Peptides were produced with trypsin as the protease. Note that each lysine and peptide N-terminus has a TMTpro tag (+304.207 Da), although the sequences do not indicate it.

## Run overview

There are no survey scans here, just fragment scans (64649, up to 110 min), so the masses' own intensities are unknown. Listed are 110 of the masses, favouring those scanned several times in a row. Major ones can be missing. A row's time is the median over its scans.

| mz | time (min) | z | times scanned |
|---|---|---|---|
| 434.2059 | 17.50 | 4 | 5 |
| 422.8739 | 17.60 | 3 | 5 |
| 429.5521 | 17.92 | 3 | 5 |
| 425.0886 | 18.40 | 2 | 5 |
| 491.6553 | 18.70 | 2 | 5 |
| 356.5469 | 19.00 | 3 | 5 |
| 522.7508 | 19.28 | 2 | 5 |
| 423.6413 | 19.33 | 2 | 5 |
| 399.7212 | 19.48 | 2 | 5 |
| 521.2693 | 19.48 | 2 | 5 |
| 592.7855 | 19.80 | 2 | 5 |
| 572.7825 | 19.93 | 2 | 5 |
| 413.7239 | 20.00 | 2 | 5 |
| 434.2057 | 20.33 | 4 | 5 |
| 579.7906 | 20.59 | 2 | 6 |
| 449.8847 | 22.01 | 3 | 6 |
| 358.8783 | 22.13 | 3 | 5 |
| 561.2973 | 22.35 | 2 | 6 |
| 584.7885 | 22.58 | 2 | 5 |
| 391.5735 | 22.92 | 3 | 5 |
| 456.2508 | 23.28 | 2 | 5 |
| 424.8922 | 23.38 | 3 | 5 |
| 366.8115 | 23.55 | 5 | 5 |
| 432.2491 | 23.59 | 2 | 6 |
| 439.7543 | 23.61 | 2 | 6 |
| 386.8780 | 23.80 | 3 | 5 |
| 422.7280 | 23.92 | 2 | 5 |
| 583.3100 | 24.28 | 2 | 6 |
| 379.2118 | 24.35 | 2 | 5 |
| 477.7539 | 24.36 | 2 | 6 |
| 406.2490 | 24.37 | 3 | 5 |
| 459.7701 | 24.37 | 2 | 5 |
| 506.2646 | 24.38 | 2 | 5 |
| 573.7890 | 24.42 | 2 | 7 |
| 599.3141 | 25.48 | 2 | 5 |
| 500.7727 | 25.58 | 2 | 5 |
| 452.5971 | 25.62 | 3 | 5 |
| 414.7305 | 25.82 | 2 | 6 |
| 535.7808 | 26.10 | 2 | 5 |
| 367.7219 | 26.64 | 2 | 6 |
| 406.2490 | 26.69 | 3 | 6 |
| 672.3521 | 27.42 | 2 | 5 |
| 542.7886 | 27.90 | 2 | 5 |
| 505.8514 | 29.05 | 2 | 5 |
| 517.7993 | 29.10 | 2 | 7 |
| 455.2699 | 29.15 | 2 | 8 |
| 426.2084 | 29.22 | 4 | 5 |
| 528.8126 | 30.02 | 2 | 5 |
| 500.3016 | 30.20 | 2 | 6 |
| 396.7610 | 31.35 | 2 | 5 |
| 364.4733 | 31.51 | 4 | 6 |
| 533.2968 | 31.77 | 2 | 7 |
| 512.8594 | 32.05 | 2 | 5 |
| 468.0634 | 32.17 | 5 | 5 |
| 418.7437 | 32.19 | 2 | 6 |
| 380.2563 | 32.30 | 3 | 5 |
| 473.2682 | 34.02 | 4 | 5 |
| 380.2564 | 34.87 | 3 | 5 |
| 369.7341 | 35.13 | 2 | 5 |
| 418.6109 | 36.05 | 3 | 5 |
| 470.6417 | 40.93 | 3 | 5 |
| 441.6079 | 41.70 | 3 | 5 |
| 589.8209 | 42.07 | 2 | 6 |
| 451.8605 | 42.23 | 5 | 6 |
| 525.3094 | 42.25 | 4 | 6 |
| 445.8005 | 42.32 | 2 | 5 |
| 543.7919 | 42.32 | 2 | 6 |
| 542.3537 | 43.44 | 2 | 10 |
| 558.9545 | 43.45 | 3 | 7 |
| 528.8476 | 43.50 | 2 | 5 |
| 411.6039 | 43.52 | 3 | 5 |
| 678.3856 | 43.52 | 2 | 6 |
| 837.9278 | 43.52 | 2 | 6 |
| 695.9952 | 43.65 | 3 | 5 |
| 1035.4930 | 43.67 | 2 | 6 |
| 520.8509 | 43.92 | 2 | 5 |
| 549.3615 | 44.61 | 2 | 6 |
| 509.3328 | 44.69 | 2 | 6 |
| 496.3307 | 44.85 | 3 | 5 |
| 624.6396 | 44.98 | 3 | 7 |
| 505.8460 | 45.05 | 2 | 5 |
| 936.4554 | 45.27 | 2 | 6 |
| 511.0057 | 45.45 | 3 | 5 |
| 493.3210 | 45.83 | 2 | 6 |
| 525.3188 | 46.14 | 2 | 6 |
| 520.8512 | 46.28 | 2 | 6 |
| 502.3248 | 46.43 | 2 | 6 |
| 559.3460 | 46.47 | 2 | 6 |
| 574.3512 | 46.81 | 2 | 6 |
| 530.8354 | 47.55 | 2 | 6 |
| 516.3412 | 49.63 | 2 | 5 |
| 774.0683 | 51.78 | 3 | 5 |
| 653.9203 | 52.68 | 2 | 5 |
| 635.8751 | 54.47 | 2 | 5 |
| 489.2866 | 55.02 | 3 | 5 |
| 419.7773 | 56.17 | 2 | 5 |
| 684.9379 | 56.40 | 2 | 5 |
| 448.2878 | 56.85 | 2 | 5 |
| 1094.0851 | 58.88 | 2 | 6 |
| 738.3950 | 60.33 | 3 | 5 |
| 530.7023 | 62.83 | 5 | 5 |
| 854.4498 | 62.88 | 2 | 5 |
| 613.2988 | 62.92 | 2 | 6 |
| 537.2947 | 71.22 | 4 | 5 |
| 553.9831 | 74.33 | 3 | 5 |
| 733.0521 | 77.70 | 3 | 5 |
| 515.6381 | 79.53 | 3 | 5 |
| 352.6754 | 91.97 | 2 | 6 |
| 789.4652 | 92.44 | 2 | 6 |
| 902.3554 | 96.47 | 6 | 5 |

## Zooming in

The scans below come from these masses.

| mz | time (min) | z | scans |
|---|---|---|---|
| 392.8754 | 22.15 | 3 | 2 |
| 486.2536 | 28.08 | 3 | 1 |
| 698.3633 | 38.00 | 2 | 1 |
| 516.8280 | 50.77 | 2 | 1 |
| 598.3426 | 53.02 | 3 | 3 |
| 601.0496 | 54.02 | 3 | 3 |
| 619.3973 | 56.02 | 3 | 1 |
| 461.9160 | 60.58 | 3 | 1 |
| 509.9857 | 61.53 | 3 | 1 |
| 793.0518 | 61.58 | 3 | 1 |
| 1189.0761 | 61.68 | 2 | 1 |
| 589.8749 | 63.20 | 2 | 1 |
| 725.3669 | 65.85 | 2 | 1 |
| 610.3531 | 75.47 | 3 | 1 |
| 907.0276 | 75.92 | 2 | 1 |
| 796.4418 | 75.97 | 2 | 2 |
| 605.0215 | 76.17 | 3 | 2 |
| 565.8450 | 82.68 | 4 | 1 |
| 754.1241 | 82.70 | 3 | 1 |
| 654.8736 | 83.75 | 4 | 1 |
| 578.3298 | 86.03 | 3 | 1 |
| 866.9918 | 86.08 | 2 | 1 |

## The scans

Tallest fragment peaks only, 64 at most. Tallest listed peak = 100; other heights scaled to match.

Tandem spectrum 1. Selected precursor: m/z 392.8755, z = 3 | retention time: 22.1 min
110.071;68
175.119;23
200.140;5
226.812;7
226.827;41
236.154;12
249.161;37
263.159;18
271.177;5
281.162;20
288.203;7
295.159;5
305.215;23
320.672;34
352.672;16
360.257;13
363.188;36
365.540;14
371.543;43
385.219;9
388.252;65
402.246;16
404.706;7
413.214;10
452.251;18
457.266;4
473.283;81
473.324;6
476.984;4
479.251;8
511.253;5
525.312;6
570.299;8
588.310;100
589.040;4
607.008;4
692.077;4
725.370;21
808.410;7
Interpreted peaks: y1 175.119; y2 288.203; y3 402.246; y4 473.283; y5 588.310; y6 725.370; y6²⁺ 363.188; b1 452.251; b2²⁺ 295.159; b3²⁺ 352.672; y2-NH3 271.177; y3-NH3 385.219; y5-H2O 570.299; b2-CH4SO 525.312; precursor-CH4SO³⁺ 371.543; imm H 110.071; whole tag 305.215
Likeliest peptide: M[+15.9949]HDANIR - 99%

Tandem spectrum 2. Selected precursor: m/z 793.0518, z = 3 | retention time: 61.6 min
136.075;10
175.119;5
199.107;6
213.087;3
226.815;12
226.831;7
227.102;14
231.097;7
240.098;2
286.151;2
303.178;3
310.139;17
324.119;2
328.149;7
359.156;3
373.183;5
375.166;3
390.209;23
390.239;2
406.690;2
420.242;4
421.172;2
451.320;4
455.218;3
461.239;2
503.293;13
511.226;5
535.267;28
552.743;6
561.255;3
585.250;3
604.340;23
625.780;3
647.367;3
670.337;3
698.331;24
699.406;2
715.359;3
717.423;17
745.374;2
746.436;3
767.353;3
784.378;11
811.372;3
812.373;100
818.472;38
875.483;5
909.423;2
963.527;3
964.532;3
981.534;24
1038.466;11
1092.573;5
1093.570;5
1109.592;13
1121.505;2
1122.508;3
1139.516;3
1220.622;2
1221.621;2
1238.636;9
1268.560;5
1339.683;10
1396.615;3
Interpreted peaks: y1 175.119; y2 303.178; y3 390.209; y4 503.293; y5 604.340; y6 717.423; y7 818.472; y8 981.534; y9 1109.592; y10 1238.636; y11 1339.683; b1 420.242; b2 535.267; b3 698.331; b4 812.373; b5 909.423; b6 1038.466; b7 1139.516; b8 1268.560; b9 1396.615; y2-NH3 286.151; y3-NH3 373.183; y8-H2O 963.527; y9-NH3 1092.573; y10-H2O 1220.622; b7-H2O 1121.505; a4 784.378; internal PE-CO 199.107; internal ET-H2O 213.087; internal PE 227.102; internal ET 231.097; internal PET-H2O 310.139; internal PET 328.149; internal TEQ 359.156; internal YNP 375.166; internal EQY 421.172; internal PETEQ 585.250; imm Y 136.075; y8-H2O 13C 964.532; y9-NH3 13C 1093.570; b7-H2O 13C 1122.508; y10-H2O 13C 1221.621
Likeliest peptide: DDYNPETEQYTLTISQR - 99%

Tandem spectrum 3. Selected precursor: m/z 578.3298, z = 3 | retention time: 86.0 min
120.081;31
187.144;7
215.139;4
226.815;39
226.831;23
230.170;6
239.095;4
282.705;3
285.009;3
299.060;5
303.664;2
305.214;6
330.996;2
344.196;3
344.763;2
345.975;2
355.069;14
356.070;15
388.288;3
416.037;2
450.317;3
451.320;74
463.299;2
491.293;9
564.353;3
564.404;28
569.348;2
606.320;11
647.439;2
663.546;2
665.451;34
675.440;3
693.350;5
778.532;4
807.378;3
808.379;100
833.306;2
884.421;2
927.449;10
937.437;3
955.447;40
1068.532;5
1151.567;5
Interpreted peaks: y1 451.320; y2 564.404; y2²⁺ 282.705; y3 665.451; y4 778.532; b1 491.293; b2 606.320; b3 693.350; b4 808.379; b5 955.447; b6 1068.532; y3-H2O 647.439; b5-H2O 937.437; b7-H2O 1151.567; a5 927.449; internal LT-CO 187.144; internal LT 215.139; imm F 120.081; whole tag 305.214
Likeliest peptide: WDSDFLTLK - 99%

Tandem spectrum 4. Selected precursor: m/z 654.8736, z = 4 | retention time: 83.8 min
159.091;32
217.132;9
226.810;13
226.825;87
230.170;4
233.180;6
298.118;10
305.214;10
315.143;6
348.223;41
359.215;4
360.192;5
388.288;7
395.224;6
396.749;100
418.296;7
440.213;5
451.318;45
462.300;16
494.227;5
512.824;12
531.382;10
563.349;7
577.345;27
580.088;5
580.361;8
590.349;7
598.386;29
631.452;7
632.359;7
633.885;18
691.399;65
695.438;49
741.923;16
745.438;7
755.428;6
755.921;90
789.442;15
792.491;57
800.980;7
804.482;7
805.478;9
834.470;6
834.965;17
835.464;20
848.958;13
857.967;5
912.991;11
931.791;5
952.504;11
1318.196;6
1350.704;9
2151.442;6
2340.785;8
Interpreted peaks: y1 451.318; y2 598.386; y3 695.438; y3²⁺ 348.223; y4 792.491; y4²⁺ 396.749; y8 1350.704; b2²⁺ 462.300; b3²⁺ 512.824; b4²⁺ 577.345; b5²⁺ 633.885; b6²⁺ 691.399; b7²⁺ 755.921; b8²⁺ 848.958; b9²⁺ 912.991; b10-H2O²⁺ 952.504; internal WQ 315.143; imm W 159.091; whole tag 305.214
Likeliest peptide: WKTEIDEWQPPFK - 99%

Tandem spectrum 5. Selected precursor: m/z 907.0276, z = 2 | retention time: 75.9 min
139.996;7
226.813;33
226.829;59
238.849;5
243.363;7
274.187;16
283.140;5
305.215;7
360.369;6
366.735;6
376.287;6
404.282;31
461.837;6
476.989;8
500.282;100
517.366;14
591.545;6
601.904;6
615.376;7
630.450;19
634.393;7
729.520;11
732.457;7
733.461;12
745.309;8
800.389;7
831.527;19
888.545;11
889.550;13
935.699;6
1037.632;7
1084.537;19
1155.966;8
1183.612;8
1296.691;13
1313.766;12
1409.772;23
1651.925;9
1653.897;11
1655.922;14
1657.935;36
Interpreted peaks: y2 274.187; y4 500.282; y7 800.389; y10 1084.537; y11 1183.612; y12 1296.691; y13 1409.772; b1 404.282; b2 517.366; b3 630.450; b4 729.520; b10 1313.766; a1 376.287; whole tag 305.215
Likeliest peptide: VILVGNLGQDPEVR - 99%

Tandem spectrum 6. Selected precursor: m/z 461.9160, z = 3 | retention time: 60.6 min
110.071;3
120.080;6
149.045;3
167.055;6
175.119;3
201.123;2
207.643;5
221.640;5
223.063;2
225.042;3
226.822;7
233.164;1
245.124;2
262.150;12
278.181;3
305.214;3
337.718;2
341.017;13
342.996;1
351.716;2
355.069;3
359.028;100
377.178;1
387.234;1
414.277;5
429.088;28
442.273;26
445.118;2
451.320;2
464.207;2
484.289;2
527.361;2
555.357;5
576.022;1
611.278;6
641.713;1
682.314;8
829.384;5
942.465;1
Interpreted peaks: y1 175.119; y2 262.150; y3 377.178; y4 464.207; y5 611.278; y6 682.314; y7 829.384; y8 942.465; b1 442.273; b1²⁺ 221.640; b2 555.357; b2²⁺ 278.181; b3²⁺ 351.716; b4²⁺ 387.234; y2-NH3 245.124; a1 414.277; a2 527.361; imm H 110.071; imm F 120.080; whole tag 305.214
Likeliest peptide: HLFAFSDSR - 99%

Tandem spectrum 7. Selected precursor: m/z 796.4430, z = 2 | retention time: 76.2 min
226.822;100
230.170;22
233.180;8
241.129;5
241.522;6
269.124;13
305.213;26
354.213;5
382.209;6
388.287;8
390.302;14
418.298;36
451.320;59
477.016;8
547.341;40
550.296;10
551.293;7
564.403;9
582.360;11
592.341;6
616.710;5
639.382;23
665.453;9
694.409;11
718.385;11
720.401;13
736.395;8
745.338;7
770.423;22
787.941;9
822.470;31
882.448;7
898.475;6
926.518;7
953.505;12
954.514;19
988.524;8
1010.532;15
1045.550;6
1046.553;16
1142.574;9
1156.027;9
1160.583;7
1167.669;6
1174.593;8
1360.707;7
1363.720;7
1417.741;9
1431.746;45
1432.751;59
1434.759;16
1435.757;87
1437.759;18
Interpreted peaks: y1 451.320; y2 582.360; y3 639.382; y4 770.423; y5 898.475; y6 1045.550; y7 1174.593; b1 418.298; b2 547.341; b3 694.409; b4 822.470; b5 953.505; b6 1010.532; a1 390.302; whole tag 305.213
Likeliest peptide: LEFQMGMK - 99%

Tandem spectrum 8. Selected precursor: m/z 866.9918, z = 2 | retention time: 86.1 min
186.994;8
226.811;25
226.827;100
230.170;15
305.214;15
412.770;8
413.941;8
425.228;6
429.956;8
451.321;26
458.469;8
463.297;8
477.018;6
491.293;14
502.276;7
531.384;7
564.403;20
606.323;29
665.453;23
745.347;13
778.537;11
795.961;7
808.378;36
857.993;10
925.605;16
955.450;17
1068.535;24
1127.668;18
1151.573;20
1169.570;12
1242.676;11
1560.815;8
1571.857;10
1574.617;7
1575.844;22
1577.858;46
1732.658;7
The same neutral mass as scan 3, in a different charge state and at about the same time. Recurring here: scan 3's b2, b4, b5, b6, y1, y2, y3 and y4.
Interpreted peaks: y1 451.321; y2 564.403; y3 665.453; y4 778.537; y5 925.605; y7 1127.668; y8 1242.676; b1 491.293; b2 606.323; b4 808.378; b5 955.450; b6 1068.535; b7 1169.570; b7-H2O 1151.573; precursor-H2O²⁺ 857.993; whole tag 305.214
Likeliest peptide: WDSDFLTLK - 99%

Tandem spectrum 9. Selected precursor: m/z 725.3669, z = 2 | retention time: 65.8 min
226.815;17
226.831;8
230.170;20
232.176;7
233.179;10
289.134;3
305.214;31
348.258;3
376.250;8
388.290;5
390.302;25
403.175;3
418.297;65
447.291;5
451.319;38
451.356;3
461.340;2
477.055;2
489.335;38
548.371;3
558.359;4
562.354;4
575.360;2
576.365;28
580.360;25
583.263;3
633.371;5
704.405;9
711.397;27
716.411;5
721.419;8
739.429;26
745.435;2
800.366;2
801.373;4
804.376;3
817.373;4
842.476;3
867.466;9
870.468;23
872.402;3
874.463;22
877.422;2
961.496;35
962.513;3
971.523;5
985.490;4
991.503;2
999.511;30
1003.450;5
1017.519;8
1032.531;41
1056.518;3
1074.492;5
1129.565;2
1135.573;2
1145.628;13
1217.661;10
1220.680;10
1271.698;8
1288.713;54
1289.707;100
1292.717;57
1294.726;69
Interpreted peaks: y4 583.263; y6 817.373; y7 1003.450; y8 1074.492; b1 376.250; b2 447.291; b3 633.371; b4 704.405; b5 867.466; y2-NH3 289.134; y3-NH3 403.175; a1 348.258; whole tag 305.214
Likeliest peptide: AAWAYYNMR - 90%

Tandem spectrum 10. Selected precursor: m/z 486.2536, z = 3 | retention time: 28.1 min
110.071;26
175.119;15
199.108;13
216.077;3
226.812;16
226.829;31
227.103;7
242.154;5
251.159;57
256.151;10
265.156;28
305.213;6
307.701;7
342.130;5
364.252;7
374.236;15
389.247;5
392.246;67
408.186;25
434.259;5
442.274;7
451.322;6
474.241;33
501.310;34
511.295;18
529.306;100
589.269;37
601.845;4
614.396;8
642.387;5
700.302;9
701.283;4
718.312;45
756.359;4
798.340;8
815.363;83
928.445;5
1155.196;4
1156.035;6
Interpreted peaks: y1 175.119; y4 474.241; y5 589.269; y6 718.312; y7 815.363; y7²⁺ 408.186; y8 928.445; b1 392.246; b2 529.306; b2²⁺ 265.156; b3 642.387; y6-H2O 700.302; y6-NH3 701.283; y7-NH3 798.340; b2-H2O 511.295; b2-H2O²⁺ 256.151; a1 364.252; a2 501.310; a3 614.396; internal PE-CO 199.108; internal PE 227.103; internal PED 342.130; imm H 110.071; whole tag 305.213
Likeliest peptide: SHLPEDNNAR - 99%

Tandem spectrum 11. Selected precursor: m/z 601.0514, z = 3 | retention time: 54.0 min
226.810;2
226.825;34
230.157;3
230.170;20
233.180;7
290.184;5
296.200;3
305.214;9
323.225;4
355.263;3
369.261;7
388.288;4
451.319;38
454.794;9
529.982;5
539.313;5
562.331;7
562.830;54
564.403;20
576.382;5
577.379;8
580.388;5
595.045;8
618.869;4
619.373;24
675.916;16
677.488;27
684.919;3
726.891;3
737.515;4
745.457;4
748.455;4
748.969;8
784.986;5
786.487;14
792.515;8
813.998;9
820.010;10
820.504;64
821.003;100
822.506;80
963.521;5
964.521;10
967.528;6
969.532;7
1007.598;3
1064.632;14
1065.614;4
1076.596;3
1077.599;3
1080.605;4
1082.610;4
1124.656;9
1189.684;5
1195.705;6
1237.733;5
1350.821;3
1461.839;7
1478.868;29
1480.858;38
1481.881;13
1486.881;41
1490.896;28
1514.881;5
Interpreted peaks: y1 451.319; y2 564.403; y3 677.488; y4 792.515; y6 1007.598; y7 1064.632; b1 737.515; b1²⁺ 369.261; b3²⁺ 454.794; b5 1124.656; b5²⁺ 562.830; b6 1237.733; b6²⁺ 619.373; b7 1350.821; b7²⁺ 675.916; precursor-H2O³⁺ 595.045; whole tag 305.214
Likeliest peptide: KGNTDLLK - 99%

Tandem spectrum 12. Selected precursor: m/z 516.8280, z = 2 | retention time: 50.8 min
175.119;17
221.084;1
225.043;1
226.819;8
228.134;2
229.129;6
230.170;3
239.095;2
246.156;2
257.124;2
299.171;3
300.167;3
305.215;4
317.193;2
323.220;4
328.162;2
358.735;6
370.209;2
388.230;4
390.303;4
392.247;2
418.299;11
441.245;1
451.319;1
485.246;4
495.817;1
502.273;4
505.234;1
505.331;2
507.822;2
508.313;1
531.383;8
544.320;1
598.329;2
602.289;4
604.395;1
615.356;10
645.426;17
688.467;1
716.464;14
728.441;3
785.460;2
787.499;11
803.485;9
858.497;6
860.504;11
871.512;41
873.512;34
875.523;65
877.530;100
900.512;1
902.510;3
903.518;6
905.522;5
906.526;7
Interpreted peaks: y1 175.119; y2 246.156; y3 317.193; y4 388.230; y5 502.273; y6 615.356; b1 418.299; b2 531.383; b3 645.426; b4 716.464; b5 787.499; y2-NH3 229.129; y3-NH3 300.167; y5-NH3 485.246; y6-NH3 598.329; a1 390.303; a4 688.467; precursor-H2O²⁺ 507.822; precursor-NH3²⁺ 508.313; internal NAA 257.124; internal LNA 299.171; internal NAAA 328.162; internal LNAA 370.209; whole tag 305.215
Likeliest peptide: ILNAAAR - 99%

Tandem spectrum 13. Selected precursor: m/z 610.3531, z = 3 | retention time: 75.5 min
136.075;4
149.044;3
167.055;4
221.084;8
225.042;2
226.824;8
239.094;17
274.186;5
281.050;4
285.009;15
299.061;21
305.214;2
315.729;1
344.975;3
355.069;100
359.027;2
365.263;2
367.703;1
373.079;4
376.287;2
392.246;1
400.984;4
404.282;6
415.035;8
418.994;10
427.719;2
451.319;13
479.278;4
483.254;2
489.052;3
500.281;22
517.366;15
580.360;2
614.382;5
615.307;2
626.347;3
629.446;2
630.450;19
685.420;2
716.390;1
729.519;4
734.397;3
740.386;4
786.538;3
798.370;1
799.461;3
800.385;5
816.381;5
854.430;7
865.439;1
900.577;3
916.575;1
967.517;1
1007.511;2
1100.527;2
Interpreted peaks: nothing assigned
Likeliest peptide: no reliable match

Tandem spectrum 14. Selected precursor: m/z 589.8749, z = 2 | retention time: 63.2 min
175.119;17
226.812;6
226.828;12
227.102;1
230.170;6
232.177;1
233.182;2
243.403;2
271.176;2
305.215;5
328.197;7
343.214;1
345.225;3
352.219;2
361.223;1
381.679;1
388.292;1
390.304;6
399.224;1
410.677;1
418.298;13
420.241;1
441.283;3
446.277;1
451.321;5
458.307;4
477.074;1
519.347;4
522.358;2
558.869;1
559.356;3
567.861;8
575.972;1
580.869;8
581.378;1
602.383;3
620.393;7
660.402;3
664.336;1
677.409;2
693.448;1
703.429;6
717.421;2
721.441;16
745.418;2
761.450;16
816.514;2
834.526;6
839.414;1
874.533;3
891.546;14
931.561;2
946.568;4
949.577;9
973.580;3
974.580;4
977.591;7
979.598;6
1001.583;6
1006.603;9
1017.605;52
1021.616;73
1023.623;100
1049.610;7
Interpreted peaks: y1 175.119; y3 345.225; y4 458.307; y5 559.356; y6 660.402; y7 761.450; b1 418.298; b2 519.347; b3 620.393; b4 721.441; b5 834.526; b6 891.546; y2-NH3 271.176; y3-NH3 328.197; y4-NH3 441.283; b3-H2O 602.383; b4-H2O 703.429; b5-H2O 816.514; a1 390.304; a4 693.448; precursor-H2O²⁺ 580.869; whole tag 305.215
Likeliest peptide: ITTTIGLR - 99%

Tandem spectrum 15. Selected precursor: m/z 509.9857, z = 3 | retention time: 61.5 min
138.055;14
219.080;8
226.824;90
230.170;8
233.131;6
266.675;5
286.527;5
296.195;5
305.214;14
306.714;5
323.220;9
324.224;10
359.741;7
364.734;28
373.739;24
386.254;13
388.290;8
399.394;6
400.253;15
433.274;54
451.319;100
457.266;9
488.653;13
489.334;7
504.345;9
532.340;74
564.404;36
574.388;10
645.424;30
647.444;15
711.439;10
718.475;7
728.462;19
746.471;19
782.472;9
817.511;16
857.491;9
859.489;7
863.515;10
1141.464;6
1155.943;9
Interpreted peaks: y1 451.319; y2 564.404; y3 711.439; y4 782.472; b1 433.274; b2 532.340; b3 645.424; b4 746.471; b5 817.511; y3-CH4SO 647.444; b4-H2O 728.462; a2 504.345; a4 718.475; precursor-CH4SO³⁺ 488.653; internal AM[+15.9949] 219.080; whole tag 305.214
Likeliest peptide: QVLTAM[+15.9949]IK - 99%

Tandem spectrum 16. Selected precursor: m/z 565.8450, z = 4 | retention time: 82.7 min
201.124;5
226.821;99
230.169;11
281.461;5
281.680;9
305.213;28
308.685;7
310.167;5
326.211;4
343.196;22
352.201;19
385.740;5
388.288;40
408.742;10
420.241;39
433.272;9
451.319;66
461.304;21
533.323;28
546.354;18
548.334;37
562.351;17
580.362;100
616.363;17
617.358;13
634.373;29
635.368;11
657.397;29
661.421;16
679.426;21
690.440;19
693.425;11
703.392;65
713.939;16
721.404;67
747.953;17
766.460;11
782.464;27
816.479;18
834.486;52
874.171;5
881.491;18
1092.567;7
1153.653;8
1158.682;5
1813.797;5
Interpreted peaks: y1 451.319; y2 580.362; y3 679.426; y4 766.460; y5 881.491; y6²⁺ 657.397; y7²⁺ 713.939; b1 420.241; b2 533.323; b3 634.373; b4 721.404; b5 834.486; b7²⁺ 690.440; b8²⁺ 747.953; y2-H2O 562.351; y2-H2O²⁺ 281.680; y3-H2O 661.421; b3-H2O 616.363; b4-H2O 703.392; b5-H2O 816.479; b9-H2O²⁺ 782.464; internal SL 201.124; internal KD 548.334; internal KDS-H2O 617.358; internal KDS 635.368; whole tag 305.213
Likeliest peptide: DITSLIKDSVEK - 99%

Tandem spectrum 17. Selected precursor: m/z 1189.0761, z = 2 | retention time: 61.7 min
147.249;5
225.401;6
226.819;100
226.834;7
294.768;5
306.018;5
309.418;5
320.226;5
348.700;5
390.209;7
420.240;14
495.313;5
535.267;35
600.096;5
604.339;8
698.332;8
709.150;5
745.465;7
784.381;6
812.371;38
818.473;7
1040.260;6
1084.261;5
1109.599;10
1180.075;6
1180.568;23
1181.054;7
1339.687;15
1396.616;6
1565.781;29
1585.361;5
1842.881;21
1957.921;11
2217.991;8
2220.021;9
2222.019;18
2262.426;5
The same neutral mass as scan 2, in a different charge state and at about the same time. Recurring here: that scan's b3, b4, b9, y3, y5, y7, y9 and y11.
Interpreted peaks: y3 390.209; y5 604.339; y7 818.473; y9 1109.599; y11 1339.687; y13 1565.781; y15 1842.881; y16 1957.921; b1 420.240; b2 535.267; b3 698.332; b4 812.371; b9 1396.616; a4 784.381; precursor-H2O²⁺ 1180.075; precursor-NH3²⁺ 1180.568
Likeliest peptide: DDYNPETEQYTLTISQR - 99%

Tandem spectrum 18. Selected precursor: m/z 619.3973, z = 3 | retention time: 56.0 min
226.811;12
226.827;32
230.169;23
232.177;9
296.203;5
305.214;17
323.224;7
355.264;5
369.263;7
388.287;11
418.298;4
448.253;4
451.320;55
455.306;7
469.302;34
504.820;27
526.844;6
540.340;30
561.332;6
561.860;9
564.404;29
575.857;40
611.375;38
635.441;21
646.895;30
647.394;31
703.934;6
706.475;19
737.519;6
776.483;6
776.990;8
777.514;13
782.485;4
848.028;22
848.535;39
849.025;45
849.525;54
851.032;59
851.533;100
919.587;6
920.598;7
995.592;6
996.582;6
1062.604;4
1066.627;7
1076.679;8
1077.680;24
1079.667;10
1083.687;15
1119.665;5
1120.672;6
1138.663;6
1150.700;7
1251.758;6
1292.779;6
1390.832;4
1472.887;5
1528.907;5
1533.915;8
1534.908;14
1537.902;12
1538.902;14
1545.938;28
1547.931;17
Interpreted peaks: y1 451.320; y2 564.404; y3 635.441; y4 706.475; y5 777.514; y7 919.587; y9 1119.665; b1 737.519; b1²⁺ 369.263; b3²⁺ 469.302; b4²⁺ 504.820; b5 1079.667; b5²⁺ 540.340; b6 1150.700; b6²⁺ 575.857; b7²⁺ 611.375; b8 1292.779; b8²⁺ 646.895; whole tag 305.214; b8²⁺ 13C 647.394; y9 13C 1120.672
Likeliest peptide: KAEAAAAALK - 99%

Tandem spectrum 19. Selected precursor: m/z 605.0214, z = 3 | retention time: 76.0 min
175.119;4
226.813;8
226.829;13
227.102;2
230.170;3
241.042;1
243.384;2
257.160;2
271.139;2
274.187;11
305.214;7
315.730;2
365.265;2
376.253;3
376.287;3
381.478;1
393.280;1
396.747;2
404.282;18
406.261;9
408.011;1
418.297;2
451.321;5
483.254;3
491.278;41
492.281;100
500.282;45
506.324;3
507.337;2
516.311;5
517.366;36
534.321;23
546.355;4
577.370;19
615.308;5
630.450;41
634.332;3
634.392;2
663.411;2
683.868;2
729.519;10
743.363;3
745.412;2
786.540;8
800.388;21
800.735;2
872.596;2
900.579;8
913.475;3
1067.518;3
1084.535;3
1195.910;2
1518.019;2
Same neutral mass as scan 5, in a different charge state and at about the same time. Shared peaks include that scan's b1, b2, b3, b4, y2, y4, y7 and y10.
Interpreted peaks: y1 175.119; y2 274.187; y4 500.282; y5 615.308; y6 743.363; y7 800.388; y8 913.475; y10 1084.535; b1 404.282; b2 517.366; b3 630.450; b4 729.519; b5 786.540; b6 900.579; y2-NH3 257.160; y4-NH3 483.254; y10-NH3 1067.518; a1 376.287; internal PE 227.102; internal VGN 271.139; whole tag 305.214
Likeliest peptide: VILVGNLGQDPEVR - 99%

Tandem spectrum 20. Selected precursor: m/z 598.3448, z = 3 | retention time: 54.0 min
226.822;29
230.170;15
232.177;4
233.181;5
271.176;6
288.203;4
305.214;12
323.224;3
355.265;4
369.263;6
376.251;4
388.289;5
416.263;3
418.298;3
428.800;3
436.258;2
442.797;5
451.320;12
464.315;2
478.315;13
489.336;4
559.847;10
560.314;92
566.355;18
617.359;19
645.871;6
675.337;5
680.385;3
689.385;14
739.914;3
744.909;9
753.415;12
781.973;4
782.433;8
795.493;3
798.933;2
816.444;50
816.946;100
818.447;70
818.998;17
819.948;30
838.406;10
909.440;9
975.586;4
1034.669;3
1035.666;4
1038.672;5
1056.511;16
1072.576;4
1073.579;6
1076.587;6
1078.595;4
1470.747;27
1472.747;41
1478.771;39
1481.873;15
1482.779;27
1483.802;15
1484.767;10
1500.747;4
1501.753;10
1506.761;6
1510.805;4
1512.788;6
Interpreted peaks: y2 288.203; y3 416.263; y5 560.314; y6 675.337; y7 838.406; y8 909.440; y9 1056.511; b1²⁺ 369.263; b2²⁺ 442.797; b3²⁺ 478.315; b4²⁺ 559.847; b5²⁺ 617.359; b6²⁺ 645.871; b7²⁺ 689.385; b8²⁺ 753.415; y2-NH3 271.176; b7-H2O²⁺ 680.385; b8-NH3²⁺ 744.909; whole tag 305.214
Likeliest peptide: KFAYDGSQLR - 99%

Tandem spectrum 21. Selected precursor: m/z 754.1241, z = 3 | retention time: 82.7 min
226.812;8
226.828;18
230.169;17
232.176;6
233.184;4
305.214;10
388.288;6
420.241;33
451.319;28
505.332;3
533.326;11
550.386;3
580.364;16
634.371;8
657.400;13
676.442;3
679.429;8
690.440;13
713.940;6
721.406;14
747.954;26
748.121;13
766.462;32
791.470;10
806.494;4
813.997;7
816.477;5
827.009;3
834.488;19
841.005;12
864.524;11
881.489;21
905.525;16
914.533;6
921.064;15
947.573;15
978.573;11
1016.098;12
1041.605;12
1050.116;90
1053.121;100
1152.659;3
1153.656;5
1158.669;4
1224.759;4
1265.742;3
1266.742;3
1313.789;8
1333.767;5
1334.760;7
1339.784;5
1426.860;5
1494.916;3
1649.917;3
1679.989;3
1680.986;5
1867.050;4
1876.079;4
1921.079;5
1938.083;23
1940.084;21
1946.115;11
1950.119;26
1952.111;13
The same neutral mass as scan 16, in a different charge state and at about the same time. Shared peaks include that scan's b8²⁺, y1, y2, y3, y4, y5, y6²⁺ and y7²⁺.
Interpreted peaks: y1 451.319; y2 580.364; y3 679.429; y4 766.462; y5 881.489; y6 1313.789; y6²⁺ 657.400; y7²⁺ 713.940; y9²⁺ 813.997; y10²⁺ 864.524; y11²⁺ 921.064; b1 420.241; b2 533.326; b3 634.371; b4 721.406; b5 834.488; b6 947.573; b7²⁺ 690.440; b8²⁺ 747.954; b9²⁺ 791.470; b10 1680.986; b10²⁺ 841.005; b11²⁺ 905.525; b5-H2O 816.477; a2 505.332; a5 806.494; precursor-H2O³⁺ 748.121; whole tag 305.214
Likeliest peptide: DITSLIKDSVEK - 99%

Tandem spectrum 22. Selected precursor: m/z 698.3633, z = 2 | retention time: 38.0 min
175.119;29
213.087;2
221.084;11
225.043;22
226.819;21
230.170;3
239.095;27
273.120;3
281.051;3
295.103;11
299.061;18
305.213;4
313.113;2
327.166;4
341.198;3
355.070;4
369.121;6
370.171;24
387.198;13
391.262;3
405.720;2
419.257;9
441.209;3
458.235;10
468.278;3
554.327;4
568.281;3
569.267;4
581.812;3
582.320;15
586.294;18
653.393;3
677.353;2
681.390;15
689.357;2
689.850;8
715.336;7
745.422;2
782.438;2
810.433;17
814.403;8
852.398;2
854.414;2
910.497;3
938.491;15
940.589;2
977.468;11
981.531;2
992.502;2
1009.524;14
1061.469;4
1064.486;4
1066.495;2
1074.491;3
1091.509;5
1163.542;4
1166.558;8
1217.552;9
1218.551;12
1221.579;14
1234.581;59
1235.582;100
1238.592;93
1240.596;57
Interpreted peaks: y1 175.119; y3 387.198; y4 458.235; y5 586.294; y6 715.336; y7 814.403; y8 977.468; b1 419.257; b2 582.320; b3 681.390; b4 810.433; b5 938.491; b6 1009.524; y2-NH3 273.120; y3-NH3 370.171; y4-NH3 441.209; y5-H2O 568.281; y5-NH3 569.267; b6-NH3 992.502; a1 391.262; a2 554.327; a3 653.393; a4 782.438; a5 910.497; a6 981.531; precursor-H2O²⁺ 689.357; precursor-NH3²⁺ 689.850; whole tag 305.213
Likeliest peptide: NYVEQAPDR - 99%

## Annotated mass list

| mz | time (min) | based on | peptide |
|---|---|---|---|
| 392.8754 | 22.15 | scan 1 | M[+15.9949]HDANIR |
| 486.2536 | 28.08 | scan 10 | SHLPEDNNAR |
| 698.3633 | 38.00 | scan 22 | NYVEQAPDR |
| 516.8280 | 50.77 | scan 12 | ILNAAAR |
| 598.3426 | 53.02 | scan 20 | KFAYDGSQLR |
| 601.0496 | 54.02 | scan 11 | KGNTDLLK |
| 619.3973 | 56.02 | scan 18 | KAEAAAAALK |
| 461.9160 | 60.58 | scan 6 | HLFAFSDSR |
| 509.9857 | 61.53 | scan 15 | QVLTAM[+15.9949]IK |
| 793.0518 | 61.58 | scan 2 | DDYNPETEQYTLTISQR |
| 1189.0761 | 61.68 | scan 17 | DDYNPETEQYTLTISQR |
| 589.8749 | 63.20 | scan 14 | ITTTIGLR |
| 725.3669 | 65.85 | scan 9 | AAWAYYNMR |
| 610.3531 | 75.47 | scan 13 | unknown |
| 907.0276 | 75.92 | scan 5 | VILVGNLGQDPEVR |
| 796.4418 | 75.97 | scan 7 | LEFQMGMK |
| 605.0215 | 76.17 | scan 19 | VILVGNLGQDPEVR |
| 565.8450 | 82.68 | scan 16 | DITSLIKDSVEK |
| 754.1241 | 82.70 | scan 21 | DITSLIKDSVEK |
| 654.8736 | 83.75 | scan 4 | WKTEIDEWQPPFK |
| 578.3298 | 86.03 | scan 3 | WDSDFLTLK |
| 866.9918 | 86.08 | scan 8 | WDSDFLTLK |